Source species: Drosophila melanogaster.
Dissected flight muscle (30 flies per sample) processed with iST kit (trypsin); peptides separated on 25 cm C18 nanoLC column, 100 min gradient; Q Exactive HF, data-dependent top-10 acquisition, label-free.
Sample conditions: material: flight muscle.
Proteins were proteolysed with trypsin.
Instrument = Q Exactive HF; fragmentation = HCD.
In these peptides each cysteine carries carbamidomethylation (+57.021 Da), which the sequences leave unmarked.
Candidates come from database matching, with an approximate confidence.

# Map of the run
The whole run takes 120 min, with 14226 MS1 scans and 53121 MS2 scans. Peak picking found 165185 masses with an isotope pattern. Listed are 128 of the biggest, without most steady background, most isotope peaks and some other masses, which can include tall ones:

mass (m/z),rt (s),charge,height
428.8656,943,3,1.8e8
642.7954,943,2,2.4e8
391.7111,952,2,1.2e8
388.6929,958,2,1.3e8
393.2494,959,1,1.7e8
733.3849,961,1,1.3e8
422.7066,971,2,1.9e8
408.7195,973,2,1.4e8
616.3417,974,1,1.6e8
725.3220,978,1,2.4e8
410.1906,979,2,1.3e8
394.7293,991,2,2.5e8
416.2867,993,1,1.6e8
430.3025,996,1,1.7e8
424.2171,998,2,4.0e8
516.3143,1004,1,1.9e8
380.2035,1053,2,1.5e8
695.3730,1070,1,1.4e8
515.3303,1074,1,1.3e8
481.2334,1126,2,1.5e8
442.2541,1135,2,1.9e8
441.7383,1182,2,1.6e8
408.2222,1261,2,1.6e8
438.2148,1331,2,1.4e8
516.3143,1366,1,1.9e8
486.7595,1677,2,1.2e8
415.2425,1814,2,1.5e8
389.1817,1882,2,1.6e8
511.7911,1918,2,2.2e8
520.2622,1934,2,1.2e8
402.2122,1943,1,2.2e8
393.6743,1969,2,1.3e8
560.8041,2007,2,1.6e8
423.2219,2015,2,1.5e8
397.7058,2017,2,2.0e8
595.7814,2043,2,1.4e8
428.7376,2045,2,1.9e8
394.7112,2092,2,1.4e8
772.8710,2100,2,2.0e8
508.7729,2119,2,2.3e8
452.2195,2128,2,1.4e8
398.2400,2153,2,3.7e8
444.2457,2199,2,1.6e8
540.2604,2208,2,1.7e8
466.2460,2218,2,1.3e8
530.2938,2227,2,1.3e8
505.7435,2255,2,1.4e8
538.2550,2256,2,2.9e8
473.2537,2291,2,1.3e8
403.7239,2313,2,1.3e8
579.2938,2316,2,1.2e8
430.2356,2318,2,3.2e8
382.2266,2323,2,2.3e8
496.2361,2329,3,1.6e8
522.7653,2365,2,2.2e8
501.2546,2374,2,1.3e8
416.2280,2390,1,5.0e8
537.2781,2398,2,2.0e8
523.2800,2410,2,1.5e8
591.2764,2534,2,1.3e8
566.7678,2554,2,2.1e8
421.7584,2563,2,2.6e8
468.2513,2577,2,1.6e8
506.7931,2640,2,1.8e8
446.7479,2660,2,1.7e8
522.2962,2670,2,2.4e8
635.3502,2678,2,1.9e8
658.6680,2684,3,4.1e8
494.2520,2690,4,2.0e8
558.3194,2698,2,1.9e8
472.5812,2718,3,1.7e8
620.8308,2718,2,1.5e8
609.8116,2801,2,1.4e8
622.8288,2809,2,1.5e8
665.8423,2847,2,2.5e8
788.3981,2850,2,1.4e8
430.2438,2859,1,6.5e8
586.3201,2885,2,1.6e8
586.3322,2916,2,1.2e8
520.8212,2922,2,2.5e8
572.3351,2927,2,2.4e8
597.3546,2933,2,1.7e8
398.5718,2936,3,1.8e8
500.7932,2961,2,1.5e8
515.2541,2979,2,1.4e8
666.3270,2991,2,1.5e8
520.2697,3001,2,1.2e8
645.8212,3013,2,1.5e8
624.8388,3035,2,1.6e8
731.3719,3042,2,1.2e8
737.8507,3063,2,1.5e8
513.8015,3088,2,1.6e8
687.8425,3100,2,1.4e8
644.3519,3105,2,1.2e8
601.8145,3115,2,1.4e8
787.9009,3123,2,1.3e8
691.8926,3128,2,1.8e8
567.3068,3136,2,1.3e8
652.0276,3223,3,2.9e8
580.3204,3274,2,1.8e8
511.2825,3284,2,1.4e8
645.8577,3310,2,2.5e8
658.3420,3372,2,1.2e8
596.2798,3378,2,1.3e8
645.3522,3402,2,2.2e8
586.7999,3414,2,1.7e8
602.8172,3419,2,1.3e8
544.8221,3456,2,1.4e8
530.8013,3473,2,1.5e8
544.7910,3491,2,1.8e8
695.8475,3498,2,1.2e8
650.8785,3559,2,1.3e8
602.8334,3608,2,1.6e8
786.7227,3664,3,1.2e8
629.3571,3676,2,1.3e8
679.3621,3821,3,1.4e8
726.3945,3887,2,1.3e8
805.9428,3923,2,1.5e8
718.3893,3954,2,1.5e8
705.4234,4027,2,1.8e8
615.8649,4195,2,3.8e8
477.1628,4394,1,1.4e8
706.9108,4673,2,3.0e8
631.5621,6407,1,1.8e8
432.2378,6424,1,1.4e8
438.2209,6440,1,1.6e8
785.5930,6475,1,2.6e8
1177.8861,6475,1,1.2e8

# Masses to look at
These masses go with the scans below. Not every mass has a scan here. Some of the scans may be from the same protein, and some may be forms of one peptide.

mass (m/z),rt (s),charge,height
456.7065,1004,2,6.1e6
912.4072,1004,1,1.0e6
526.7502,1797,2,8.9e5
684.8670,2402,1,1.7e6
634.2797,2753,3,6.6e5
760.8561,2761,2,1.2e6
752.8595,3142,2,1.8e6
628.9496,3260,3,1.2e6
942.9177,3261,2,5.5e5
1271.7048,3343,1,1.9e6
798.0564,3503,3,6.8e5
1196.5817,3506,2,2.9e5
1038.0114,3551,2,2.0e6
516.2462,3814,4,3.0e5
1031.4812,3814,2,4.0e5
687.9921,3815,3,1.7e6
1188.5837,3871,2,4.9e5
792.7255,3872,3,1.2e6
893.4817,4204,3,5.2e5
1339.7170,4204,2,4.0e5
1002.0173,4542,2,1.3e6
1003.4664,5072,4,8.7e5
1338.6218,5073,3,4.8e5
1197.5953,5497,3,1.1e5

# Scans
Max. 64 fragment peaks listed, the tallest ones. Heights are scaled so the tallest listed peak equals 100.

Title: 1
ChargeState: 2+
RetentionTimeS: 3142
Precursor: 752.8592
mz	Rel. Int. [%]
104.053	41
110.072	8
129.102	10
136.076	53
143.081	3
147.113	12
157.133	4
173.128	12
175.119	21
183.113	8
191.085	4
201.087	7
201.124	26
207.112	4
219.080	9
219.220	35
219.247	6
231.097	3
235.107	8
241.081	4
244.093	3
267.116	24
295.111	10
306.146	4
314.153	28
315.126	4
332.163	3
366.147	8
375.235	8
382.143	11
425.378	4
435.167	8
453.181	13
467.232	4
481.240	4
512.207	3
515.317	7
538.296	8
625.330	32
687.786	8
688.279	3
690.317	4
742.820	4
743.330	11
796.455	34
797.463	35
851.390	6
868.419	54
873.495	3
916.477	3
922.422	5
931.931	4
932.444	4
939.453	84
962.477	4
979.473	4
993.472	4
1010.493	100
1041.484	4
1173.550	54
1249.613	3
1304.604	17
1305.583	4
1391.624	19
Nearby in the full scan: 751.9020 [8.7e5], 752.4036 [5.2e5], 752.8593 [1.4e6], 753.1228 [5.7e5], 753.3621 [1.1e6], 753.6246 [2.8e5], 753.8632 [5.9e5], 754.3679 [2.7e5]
Marked peaks: 175.119 y1+ +R | 375.235 y3+ +SI | 538.296 y4+ +Y | 625.330 y5+ +S | 868.419 y7+ +NE | 939.453 y8+ +A | 1010.493 y9+ +A | 1173.550 y10+ +Y | 1304.604 y11+ +M | 1391.624 y12+ +S | 201.124 b2+ +IS | 332.163 b3+ +M | 851.390 y7-NH3+ | 922.422 y8-NH3+ | 993.472 y9-NH3+ | 183.113 b2-H2O+ | 314.153 b3-H2O+ | 173.128 a2+ | 143.081 internal AA | 191.085 internal SM-CO | 207.112 internal YA-CO | 219.080 internal SM | 235.107 internal YA | 244.093 internal NE | 267.116 internal MY-CO | 295.111 internal MY | 306.146 internal YAA | 366.147 internal MYA | 382.143 internal SMY | 453.181 internal SMYA | 104.053 imm M | 136.076 imm Y
Best candidate: ISMYAANESYSIR (prob. 0.99)

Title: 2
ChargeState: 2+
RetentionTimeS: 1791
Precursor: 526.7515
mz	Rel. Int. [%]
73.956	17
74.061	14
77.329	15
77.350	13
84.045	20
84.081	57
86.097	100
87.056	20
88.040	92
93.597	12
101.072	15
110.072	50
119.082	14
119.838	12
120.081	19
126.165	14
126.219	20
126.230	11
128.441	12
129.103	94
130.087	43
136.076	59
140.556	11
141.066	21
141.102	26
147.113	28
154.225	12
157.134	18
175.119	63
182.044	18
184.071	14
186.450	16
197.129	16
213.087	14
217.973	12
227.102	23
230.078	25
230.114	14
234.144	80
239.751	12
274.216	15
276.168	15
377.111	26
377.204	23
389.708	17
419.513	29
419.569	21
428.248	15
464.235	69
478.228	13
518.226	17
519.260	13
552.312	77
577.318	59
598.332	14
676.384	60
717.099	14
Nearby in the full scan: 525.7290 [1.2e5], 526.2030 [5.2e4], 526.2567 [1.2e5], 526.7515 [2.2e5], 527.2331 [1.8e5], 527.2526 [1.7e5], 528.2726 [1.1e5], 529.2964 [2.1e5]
Marked peaks: 147.113 y1+ +K | 234.144 y2+ +S | 464.235 y4+ +TE | 577.318 y5+ +L | 676.384 y6+ +V | 230.078 b2+ +ND | 377.111 b3+ +M[+15.9949] | 129.103 y1-H2O+ | 130.087 y1-NH3+ | 87.056 a1+ | 74.061 imm T | 84.045 imm E-H2O | 84.081 imm K-NH3 | 86.097 imm L/I | 88.040 imm D
Best candidate: NDM[+15.9949]VLTESK (prob. 0.99)

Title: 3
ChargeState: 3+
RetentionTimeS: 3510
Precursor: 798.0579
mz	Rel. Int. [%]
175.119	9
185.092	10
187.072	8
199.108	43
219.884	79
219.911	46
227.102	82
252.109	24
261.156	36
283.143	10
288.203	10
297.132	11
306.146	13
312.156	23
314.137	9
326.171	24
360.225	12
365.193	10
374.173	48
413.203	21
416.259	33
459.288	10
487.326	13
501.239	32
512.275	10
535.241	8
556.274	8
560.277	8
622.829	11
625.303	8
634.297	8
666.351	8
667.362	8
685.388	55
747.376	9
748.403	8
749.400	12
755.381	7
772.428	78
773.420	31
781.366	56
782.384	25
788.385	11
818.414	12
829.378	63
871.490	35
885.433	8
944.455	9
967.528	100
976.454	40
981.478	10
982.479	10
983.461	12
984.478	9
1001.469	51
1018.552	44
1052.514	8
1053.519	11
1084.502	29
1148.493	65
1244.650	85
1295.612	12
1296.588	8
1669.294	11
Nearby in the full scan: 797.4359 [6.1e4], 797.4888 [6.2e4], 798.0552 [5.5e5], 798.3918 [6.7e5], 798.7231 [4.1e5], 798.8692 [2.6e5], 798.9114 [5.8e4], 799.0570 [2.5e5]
Marked peaks: 261.156 y2+ +NK | 360.225 y3+ +V | 459.288 y4+ +V | 685.388 y6+ +PE | 772.428 y7+ +S | 871.490 y8+ +V | 1018.552 y9+ +F | 1244.650 y11+ +PE | 622.829 y11++ | 252.109 b2+ +HN | 365.193 b3+ +L | 666.351 b6+ +STL | 944.455 b8+ +DY | 1001.469 b9+ +G | 501.239 b9++ | 1148.493 b10+ +M[+15.9949] | 983.461 b9-H2O+ | 1084.502 b10-CH4SO+ | 314.137 internal SPE | 326.171 internal PEV | 374.173 internal PEF | 413.203 internal VSPE
Best candidate: HNLSTLDYGM[+15.9949]PEFVSPEVVNK (prob. 0.99)

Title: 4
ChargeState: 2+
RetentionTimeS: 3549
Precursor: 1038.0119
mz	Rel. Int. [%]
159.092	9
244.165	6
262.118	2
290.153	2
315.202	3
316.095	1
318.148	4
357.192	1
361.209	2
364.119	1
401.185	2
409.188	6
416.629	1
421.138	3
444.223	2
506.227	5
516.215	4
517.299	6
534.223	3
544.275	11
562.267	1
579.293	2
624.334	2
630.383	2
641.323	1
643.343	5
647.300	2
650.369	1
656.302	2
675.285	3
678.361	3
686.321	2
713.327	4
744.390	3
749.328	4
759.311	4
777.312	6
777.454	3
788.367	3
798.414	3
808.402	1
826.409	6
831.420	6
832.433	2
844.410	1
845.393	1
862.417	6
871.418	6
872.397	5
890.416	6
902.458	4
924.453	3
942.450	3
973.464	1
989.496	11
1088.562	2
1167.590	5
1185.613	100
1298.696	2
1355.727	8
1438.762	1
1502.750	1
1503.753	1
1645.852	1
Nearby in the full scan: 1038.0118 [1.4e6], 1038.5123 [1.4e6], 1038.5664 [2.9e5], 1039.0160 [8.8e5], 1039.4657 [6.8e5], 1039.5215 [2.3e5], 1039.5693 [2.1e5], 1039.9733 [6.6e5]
Marked peaks: 244.165 y2+ +PK | 315.202 y3+ +A | 544.275 y6+ +GGD | 643.343 y7+ +V | 744.390 y8+ +T | 831.420 y9+ +S | 902.458 y10+ +A | 989.496 y11+ +S | 1088.562 y12+ +V | 1185.613 y13+ +P | 1298.696 y14+ +I | 1355.727 y15+ +G | 678.361 y15++ | 1502.750 y16+ +M[+15.9949] | 357.192 b3+ +IGW | 444.223 b4+ +S | 890.416 b8+ | 1167.590 y13-H2O+ | 1438.762 y16-CH4SO+ | 656.302 b6-CH4SO+ | 713.327 b7-CH4SO+ | 759.311 b7-H2O+ | 826.409 b8-CH4SO+ | 872.397 b8-H2O+ | 862.417 a8+ | 318.148 internal M[+15.9949]GI | 364.119 internal SEM[+15.9949] | 421.138 internal SEM[+15.9949]G | 159.092 imm W | 1503.753 y16+ M+1
Best candidate: IGWSEM[+15.9949]GIPVSASTVGGDAPK (prob. 0.99)

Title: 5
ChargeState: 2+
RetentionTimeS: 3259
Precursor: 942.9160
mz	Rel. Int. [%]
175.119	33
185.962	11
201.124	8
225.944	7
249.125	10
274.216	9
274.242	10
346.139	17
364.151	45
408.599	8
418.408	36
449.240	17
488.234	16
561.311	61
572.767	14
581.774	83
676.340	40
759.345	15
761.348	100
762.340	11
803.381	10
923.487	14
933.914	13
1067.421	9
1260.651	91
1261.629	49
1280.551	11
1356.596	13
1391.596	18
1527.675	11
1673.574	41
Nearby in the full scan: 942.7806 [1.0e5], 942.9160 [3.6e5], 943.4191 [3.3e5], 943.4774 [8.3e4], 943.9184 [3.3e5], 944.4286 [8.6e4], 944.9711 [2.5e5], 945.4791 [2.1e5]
Marked peaks: 175.119 y1+ +R | 561.311 y4+ +ERT | 676.340 y5+ +D | 581.774 y9++ | 761.348 y12++ +IMD | 249.125 b2+ +FT | 364.151 b3+ +D | 572.767 y9-H2O++ | 346.139 b3-H2O+ | 933.914 p-H2O++
Best candidate: FTDIMDEEIDDERTR (prob. 0.90)

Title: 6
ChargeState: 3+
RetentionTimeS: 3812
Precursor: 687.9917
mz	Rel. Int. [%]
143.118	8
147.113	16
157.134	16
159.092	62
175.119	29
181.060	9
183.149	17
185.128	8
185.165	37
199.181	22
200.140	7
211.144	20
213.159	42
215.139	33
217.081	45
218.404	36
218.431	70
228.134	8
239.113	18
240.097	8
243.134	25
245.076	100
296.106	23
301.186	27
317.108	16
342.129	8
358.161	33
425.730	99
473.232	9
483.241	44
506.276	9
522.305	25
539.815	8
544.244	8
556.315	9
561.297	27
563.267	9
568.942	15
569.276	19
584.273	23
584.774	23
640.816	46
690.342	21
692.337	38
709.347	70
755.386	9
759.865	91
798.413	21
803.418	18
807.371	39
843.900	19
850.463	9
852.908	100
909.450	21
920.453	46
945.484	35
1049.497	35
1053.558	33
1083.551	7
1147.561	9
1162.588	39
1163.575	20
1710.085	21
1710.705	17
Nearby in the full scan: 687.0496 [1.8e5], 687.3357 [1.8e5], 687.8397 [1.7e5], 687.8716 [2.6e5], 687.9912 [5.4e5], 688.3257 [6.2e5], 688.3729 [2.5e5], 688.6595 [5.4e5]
Marked peaks: 175.119 y1+ +R | 522.305 y4+ +FIS | 425.730 y7++ +GRD | 483.241 y8++ +D | 584.273 y10++ +SD | 640.816 y11++ +I | 709.347 y12++ +H | 759.865 y13++ +T | 852.908 y14++ +W | 568.942 y14+++ | 909.450 y15++ +I | 245.076 b2+ +DE | 358.161 b3+ +I | 544.244 b4+ +W | 843.900 y14-H2O++ | 217.081 a2+ | 215.139 internal EI-CO | 239.113 internal TH | 243.134 internal EI | 159.092 imm W | 569.276 y14+++ M+1 | 584.774 y10++ M+1
Best candidate: DEIWTHISDDGRDFISR (prob. 0.99)
Another precursor seems to contribute: LVLELDGETVMR, 2+, precursor 687.87. Ions: 213.159 b2+ | 506.276 y4+ | 692.337 y6+ | 807.371 y7+ | 920.453 y8+ | 1049.497 y9+

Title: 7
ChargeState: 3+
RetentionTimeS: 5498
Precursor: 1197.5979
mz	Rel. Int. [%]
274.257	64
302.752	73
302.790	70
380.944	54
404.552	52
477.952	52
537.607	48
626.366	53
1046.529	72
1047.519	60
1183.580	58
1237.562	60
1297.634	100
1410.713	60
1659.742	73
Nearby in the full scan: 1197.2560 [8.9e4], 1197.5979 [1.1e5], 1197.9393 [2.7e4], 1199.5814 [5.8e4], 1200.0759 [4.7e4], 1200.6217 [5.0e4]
Marked peaks: 1046.529 y9+ | 1183.580 y10+ +H | 1297.634 y12+ +GG | 1410.713 y13+ +L
Best candidate: EGVNFSHDM[+15.9949]WTVGLITYVLLGGHNPFLGIDDR selected as M+2 (prob. 0.60)

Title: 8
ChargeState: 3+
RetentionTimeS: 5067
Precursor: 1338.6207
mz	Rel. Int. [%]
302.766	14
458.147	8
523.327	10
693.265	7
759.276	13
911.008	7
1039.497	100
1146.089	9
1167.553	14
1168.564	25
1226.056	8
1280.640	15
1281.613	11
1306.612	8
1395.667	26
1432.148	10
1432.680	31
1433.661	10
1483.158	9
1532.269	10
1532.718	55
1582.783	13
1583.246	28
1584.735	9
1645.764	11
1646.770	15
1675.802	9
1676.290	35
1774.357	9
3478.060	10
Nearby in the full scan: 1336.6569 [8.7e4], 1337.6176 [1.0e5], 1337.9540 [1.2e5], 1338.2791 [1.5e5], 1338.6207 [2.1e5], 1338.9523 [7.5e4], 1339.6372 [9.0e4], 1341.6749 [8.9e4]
Marked peaks: 1039.497 y8+ | 1167.553 y9+ +Q | 1280.640 y10+ +L | 1395.667 y11+ +D | 1532.718 y12+ +H | 1432.680 y23++ | 1583.246 y26++ +TTV | 1676.290 y27++ +W | 1168.564 y9+ M+1
Best candidate: LSNCDAWTTVADN[+0.9840]IDHEFYLLHDLQPNTNYQFR selected as M+2 (prob. 0.80); or LSNCDAWTTVADNIDHEFYLLHDLQPNTNYQFR selected as M+3 (prob. 0.05)

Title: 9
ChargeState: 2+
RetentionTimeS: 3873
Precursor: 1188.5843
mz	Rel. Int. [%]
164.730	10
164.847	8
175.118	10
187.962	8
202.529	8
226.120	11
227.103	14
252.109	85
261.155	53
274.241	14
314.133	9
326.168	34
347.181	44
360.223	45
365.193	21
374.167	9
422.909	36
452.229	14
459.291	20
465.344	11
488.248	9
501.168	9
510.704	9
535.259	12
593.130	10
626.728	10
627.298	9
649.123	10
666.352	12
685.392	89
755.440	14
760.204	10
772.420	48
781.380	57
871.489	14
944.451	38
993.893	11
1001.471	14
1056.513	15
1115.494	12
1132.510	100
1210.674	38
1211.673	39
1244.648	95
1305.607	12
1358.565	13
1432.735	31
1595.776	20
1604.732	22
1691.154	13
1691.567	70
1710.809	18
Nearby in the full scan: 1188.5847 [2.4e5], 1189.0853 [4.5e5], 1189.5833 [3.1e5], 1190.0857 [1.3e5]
Against scan 3, the neutral mass is about 16.00 Da lighter. Shared peaks include that scan's b9+, y2+, y3+, y4+, y6+, y7+, y8+ and y11+. Moved by the same mass: that scan's b10+ to 1132.510.
Marked peaks: 261.155 y2+ +NK | 360.223 y3+ +V | 459.291 y4+ +V | 685.392 y6+ +PE | 772.420 y7+ +S | 871.489 y8+ +V | 1244.648 y11+ +PEF | 1432.735 y13+ +GM | 1595.776 y14+ +Y | 1710.809 y15+ +D | 252.109 b2+ +HN | 365.193 b3+ +L | 452.229 b4+ +S | 666.352 b6+ +TL | 781.380 b7+ +D | 944.451 b8+ +Y | 1001.471 b9+ +G | 1132.510 b10+ +M | 1604.732 b14+ | 347.181 b3-H2O+ | 535.259 b5-H2O+ | 1115.494 b10-NH3+ | 227.103 internal PE | 314.133 internal SPE | 326.168 internal PEV
Best candidate: HNLSTLDYGMPEFVSPEVVNK (prob. 0.99)

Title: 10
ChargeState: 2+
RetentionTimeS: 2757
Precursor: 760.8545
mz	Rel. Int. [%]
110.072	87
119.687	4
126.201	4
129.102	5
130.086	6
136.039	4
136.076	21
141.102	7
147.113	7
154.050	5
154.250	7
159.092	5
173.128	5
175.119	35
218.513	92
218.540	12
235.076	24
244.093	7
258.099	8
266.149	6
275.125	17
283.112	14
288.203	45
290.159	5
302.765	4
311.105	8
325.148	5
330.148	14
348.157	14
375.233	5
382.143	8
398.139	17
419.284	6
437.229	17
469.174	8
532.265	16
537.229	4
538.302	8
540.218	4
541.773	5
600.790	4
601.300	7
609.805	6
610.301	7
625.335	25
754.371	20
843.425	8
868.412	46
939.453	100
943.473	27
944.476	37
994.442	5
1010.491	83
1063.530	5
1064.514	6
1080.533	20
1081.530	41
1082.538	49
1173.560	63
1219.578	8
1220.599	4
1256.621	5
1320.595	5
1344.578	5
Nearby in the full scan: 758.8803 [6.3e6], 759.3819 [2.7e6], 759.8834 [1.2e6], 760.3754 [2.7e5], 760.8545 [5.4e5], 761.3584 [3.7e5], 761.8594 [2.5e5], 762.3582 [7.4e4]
Against scan 1, this peptide measures about 15.99 Da heavier. Recurring here: that scan's y1+, y3+, y4+, y5+, y7+, y8+, y9+ and y10+. Shifted by that mass: that scan's b3+ to 348.157, y11+ to 1320.595.
Marked peaks: 175.119 y1+ +R | 288.203 y2+ +I | 375.233 y3+ +S | 538.302 y4+ +Y | 625.335 y5+ +S | 754.371 y6+ +E | 868.412 y7+ +N | 939.453 y8+ +A | 1010.491 y9+ +A | 1173.560 y10+ +Y | 1320.595 y11+ +M[+15.9949] | 348.157 b3+ +ISM[+15.9949] | 330.148 b3-H2O+ | 173.128 a2+ | 235.076 internal SM[+15.9949] | 244.093 internal NE | 283.112 internal M[+15.9949]Y-CO | 311.105 internal M[+15.9949]Y | 382.143 internal M[+15.9949]YA | 398.139 internal SM[+15.9949]Y | 469.174 internal SM[+15.9949]YA | 136.076 imm Y
Best candidate: ISM[+15.9949]YAANESYSIR (prob. 0.99)

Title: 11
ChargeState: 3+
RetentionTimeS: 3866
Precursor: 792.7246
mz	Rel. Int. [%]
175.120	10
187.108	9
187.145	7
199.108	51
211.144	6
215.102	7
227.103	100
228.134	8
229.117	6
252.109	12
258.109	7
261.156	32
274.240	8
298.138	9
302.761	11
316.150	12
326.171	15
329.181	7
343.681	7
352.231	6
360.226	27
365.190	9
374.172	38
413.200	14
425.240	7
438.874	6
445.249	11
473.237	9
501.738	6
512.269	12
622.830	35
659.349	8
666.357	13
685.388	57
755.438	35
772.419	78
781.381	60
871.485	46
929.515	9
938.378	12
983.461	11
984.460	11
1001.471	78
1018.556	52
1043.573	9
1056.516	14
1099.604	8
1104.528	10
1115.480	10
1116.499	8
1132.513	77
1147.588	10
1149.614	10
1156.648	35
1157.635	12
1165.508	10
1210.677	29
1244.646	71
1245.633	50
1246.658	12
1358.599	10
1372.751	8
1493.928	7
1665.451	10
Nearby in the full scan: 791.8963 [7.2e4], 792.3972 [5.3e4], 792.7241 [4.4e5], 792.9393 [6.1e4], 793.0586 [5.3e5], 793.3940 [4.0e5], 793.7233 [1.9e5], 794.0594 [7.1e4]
Same neutral mass as scan 9, at another charge and at about the same time. Recurring here: that scan's b9+, b10+, y2+, y3+, y6+, y7+, y8+ and y11+.
Marked peaks: 261.156 y2+ +NK | 360.226 y3+ +V | 685.388 y6+ +PEV | 772.419 y7+ +S | 871.485 y8+ +V | 1018.556 y9+ +F | 1147.588 y10+ +E | 1244.646 y11+ +P | 622.830 y11++ | 252.109 b2+ +HN | 365.190 b3+ +L | 666.357 b6+ +STL | 781.381 b7+ +D | 1001.471 b9+ +YG | 1132.513 b10+ +M | 1358.599 b12+ +PE | 983.461 b9-H2O+ | 1115.480 b10-NH3+ | 187.108 internal VS | 199.108 internal PE-CO | 227.103 internal PE | 228.134 internal NL | 229.117 internal LD | 326.171 internal PEV | 374.172 internal PEF | 413.200 internal VSPE | 425.240 internal PEVV | 473.237 internal PEFV | 984.460 b9-H2O+ M+1
Best candidate: HNLSTLDYGMPEFVSPEVVNK (prob. 0.99)

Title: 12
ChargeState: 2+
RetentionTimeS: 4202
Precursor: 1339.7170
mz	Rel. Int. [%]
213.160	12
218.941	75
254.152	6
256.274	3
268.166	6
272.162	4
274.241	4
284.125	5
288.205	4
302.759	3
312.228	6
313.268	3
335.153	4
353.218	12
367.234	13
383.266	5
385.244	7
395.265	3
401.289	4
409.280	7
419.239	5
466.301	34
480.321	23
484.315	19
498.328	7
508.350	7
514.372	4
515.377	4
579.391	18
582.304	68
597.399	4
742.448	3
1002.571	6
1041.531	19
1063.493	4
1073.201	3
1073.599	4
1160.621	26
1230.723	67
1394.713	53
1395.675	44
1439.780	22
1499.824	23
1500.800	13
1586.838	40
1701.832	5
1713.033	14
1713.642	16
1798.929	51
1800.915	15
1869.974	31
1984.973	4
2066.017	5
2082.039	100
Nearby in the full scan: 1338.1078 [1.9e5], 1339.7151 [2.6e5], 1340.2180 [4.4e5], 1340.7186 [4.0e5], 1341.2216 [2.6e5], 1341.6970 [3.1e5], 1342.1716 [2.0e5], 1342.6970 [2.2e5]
Marked peaks: 288.205 y2+ +LR | 401.289 y3+ +L | 514.372 y4+ +I | 1002.571 y9+ | 1073.599 y10+ +A | 1160.621 y11+ +S | 1499.824 y14+ +PEI | 1586.838 y15+ +S | 1798.929 y17+ +PD | 1869.974 y18+ +A | 1984.973 y19+ +D | 2082.039 y20+ +P | 1041.531 y20++ | 213.160 b2+ +IV | 312.228 b3+ +V | 383.266 b4+ +A | 484.315 b5+ +T | 597.399 b6+ +L | 466.301 b5-H2O+ | 579.391 b6-H2O+ | 1500.800 b15-H2O+ | 254.152 internal VAT-H2O | 272.162 internal VAT | 284.125 internal PDA | 385.244 internal VATL
Best candidate: IVVATLPDAPDSPEISANSGTEILLR (prob. 0.99)

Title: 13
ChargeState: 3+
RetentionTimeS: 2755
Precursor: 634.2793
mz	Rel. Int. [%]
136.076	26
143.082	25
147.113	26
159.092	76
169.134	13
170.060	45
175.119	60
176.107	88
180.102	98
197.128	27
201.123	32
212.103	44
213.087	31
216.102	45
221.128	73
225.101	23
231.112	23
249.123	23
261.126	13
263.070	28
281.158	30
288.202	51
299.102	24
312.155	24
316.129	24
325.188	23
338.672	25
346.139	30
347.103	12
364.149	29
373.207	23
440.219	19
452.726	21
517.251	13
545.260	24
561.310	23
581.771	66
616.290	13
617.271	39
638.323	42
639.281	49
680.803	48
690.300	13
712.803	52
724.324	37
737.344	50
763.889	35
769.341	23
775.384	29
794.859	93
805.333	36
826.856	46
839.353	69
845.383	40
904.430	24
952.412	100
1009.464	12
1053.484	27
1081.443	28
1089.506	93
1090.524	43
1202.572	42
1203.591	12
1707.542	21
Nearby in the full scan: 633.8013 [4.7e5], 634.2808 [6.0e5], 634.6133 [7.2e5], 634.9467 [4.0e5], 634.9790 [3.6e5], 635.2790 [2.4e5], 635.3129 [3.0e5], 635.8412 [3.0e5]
Compared with scan 5, this peptide measures about 16.00 Da heavier. The peaks in common include that scan's b2+, b3+, y1+, y4+ and y9++. Shifted by that mass, divided by the ion's charge: that scan's y12++ to 769.341.
Marked peaks: 175.119 y1+ +R | 561.310 y4+ +ERT | 281.158 y4++ | 338.672 y5++ +D | 452.726 y7++ +ID | 517.251 y8++ +E | 581.771 y9++ +E | 639.281 y10++ +D | 712.803 y11++ +M[+15.9949] | 769.341 y12++ +I | 826.856 y13++ +D | 249.123 b2+ +FT | 364.149 b3+ +D | 680.803 y11-CH4SO++ | 737.344 y12-CH4SO++ | 794.859 y13-CH4SO++ | 231.112 b2-H2O+ | 346.139 b3-H2O+ | 221.128 a2+
Best candidate: FTDIM[+15.9949]DEEIDDERTR (prob. 0.99)

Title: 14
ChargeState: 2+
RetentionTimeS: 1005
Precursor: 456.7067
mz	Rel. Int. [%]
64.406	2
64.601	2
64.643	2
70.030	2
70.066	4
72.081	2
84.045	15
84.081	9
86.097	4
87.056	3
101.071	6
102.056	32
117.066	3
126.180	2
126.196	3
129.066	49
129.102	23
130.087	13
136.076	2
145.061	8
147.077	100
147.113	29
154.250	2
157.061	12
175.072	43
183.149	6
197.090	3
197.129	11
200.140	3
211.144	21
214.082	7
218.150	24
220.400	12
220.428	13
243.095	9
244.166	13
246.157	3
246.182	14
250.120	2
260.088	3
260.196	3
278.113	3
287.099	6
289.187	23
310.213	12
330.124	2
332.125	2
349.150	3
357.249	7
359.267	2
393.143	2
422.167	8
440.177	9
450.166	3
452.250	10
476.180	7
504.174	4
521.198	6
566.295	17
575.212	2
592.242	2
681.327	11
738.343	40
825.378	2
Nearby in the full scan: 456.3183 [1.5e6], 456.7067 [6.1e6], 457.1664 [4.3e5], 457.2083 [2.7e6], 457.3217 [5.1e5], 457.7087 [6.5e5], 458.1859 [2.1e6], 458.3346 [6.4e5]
Marked peaks: 147.113 y1+ +K | 218.150 y2+ +A | 289.187 y3+ +A | 452.250 y4+ +Y | 566.295 y5+ +N | 681.327 y6+ +D | 738.343 y7+ +G | 825.378 y8+ +S | 175.072 b2+ +SS | 129.102 y1-H2O+ | 130.087 y1-NH3+ | 200.140 y2-H2O+ | 157.061 b2-H2O+ | 214.082 b3-H2O+ | 147.077 a2+ | 117.066 internal SG-CO | 145.061 internal SG | 250.120 internal NY-CO | 260.088 internal SGD | 278.113 internal NY | 287.099 internal GDN | 349.150 internal NYA | 393.143 internal DNY | 84.081 imm K-NH3 | 87.056 imm N | 136.076 imm Y
Best candidate: SSGDNYAAK (prob. 0.99)

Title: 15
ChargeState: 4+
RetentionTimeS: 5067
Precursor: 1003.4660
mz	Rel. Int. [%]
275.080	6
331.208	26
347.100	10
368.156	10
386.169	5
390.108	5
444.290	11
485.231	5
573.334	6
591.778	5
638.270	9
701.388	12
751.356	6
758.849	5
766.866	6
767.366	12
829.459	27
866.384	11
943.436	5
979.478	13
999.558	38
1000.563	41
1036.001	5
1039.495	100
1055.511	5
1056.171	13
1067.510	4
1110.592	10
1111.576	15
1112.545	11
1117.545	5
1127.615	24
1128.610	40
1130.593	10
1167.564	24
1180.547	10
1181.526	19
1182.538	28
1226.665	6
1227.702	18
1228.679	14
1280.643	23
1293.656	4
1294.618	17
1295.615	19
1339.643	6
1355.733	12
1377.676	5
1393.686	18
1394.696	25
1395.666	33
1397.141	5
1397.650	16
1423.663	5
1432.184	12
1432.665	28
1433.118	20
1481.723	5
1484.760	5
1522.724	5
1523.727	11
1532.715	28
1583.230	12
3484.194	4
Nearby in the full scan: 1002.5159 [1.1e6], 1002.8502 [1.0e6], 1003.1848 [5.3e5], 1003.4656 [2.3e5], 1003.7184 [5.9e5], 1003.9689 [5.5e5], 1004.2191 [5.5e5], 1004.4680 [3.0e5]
Marked peaks: 1039.495 y8+ | 1167.564 y9+ +Q | 1280.643 y10+ +L | 1395.666 y11+ +D | 1532.715 y12+ +H | 766.866 y12++ | 1432.184 y23++ | 1481.723 y24++ +V | 1055.511 y26+++ +TT | 1117.545 y27+++ +W | 1377.676 y11-H2O+ | 1423.663 y23-NH3++ | 1523.727 y25-NH3++ | 1583.230 b27-H2O++ | 390.108 internal NCD
Best candidate: LSNCDAWTTVADNIDHEFYLLHDLQPNTNYQFR (prob. 0.90)

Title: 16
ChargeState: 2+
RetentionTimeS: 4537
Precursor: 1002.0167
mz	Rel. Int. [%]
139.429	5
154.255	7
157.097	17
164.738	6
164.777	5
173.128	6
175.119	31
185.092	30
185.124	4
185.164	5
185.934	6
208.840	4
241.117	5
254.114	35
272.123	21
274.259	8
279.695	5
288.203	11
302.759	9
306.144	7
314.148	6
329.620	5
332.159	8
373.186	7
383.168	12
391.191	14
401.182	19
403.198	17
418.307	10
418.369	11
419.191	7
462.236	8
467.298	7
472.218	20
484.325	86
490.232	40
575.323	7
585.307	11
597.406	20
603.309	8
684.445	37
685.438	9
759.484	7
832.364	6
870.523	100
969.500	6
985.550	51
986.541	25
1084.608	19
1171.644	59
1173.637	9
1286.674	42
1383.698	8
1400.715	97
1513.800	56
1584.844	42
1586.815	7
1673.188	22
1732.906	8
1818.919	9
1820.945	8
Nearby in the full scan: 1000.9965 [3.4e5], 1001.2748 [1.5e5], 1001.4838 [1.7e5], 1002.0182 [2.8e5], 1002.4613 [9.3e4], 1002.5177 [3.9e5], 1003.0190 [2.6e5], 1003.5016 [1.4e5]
Marked peaks: 175.119 y1+ +R | 288.203 y2+ +I | 484.325 y4+ +PV | 597.406 y5+ +L | 684.445 y6+ +S | 870.523 y7+ +W | 985.550 y8+ +D | 1084.608 y9+ +V | 1171.644 y10+ +S | 1286.674 y11+ +D | 1400.715 y12+ +N | 1513.800 y13+ +L | 1584.844 y14+ +A | 1818.919 y16+ +SF | 185.092 b2+ +SP | 272.123 b3+ +S | 419.191 b4+ +F | 490.232 b5+ +A | 603.309 b6+ +L | 467.298 y4-NH3+ | 1383.698 y12-NH3+ | 254.114 b3-H2O+ | 401.182 b4-H2O+ | 472.218 b5-H2O+ | 585.307 b6-H2O+ | 157.097 a2+ | 462.236 a5+ | 306.144 internal SFA | 314.148 internal PSF-H2O | 332.159 internal PSF | 403.198 internal PSFA
Best candidate: SPSFALNDSVDWSLPVIR (prob. 0.99)

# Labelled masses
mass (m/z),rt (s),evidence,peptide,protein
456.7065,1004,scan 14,SSGDNYAAK,Obsc
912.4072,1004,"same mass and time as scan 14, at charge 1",SSGDNYAAK,Obsc
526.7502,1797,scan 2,NDM[+15.9949]VLTESK,Obsc
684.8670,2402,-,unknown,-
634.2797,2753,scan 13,FTDIM[+15.9949]DEEIDDERTR,Obsc
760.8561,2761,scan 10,ISM[+15.9949]YAANESYSIR,Obsc
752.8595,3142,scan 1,ISMYAANESYSIR,Obsc
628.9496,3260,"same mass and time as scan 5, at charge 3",FTDIMDEEIDDERTR,Obsc
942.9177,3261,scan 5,FTDIMDEEIDDERTR,Obsc
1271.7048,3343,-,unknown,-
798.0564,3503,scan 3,HNLSTLDYGM[+15.9949]PEFVSPEVVNK,Obsc
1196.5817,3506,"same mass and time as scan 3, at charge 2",HNLSTLDYGM[+15.9949]PEFVSPEVVNK,Obsc
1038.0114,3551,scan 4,IGWSEM[+15.9949]GIPVSASTVGGDAPK,Obsc
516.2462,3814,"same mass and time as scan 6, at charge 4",DEIWTHISDDGRDFISR,Obsc
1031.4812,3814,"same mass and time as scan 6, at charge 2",DEIWTHISDDGRDFISR,Obsc
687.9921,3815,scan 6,DEIWTHISDDGRDFISR,Obsc
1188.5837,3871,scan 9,HNLSTLDYGMPEFVSPEVVNK,Obsc
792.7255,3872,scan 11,HNLSTLDYGMPEFVSPEVVNK,Obsc
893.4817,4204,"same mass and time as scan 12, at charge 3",IVVATLPDAPDSPEISANSGTEILLR,Obsc
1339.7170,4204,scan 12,IVVATLPDAPDSPEISANSGTEILLR,Obsc
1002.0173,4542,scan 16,SPSFALNDSVDWSLPVIR,Obsc
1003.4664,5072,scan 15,LSNCDAWTTVADNIDHEFYLLHDLQPNTNYQFR,Obsc
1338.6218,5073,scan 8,LSNCDAWTTVADN[+0.9840]IDHEFYLLHDLQPNTNYQFR selected as M+2 (uncertain),Obsc
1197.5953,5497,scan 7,EGVNFSHDM[+15.9949]WTVGLITYVLLGGHNPFLGIDDR selected as M+2 (uncertain),"Obsc, if the peptide is right"

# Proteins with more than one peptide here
- Scans 1, 2, 3, 4, 5, 6, 8, 9, 10, 11, 12, 13, 14, 15 and 16: 10 peptides of Protein Obscurin (Obsc, A8DYP0). These scans cover residues 3207-3215, 3336-3356, 3403-3419, 3574-3591, 3596-3610, 3613-3625, 3690-3698, 3742-3767, 3788-3820 and 3827-3847 of its 4218 residues. Scan 7 may belong here too.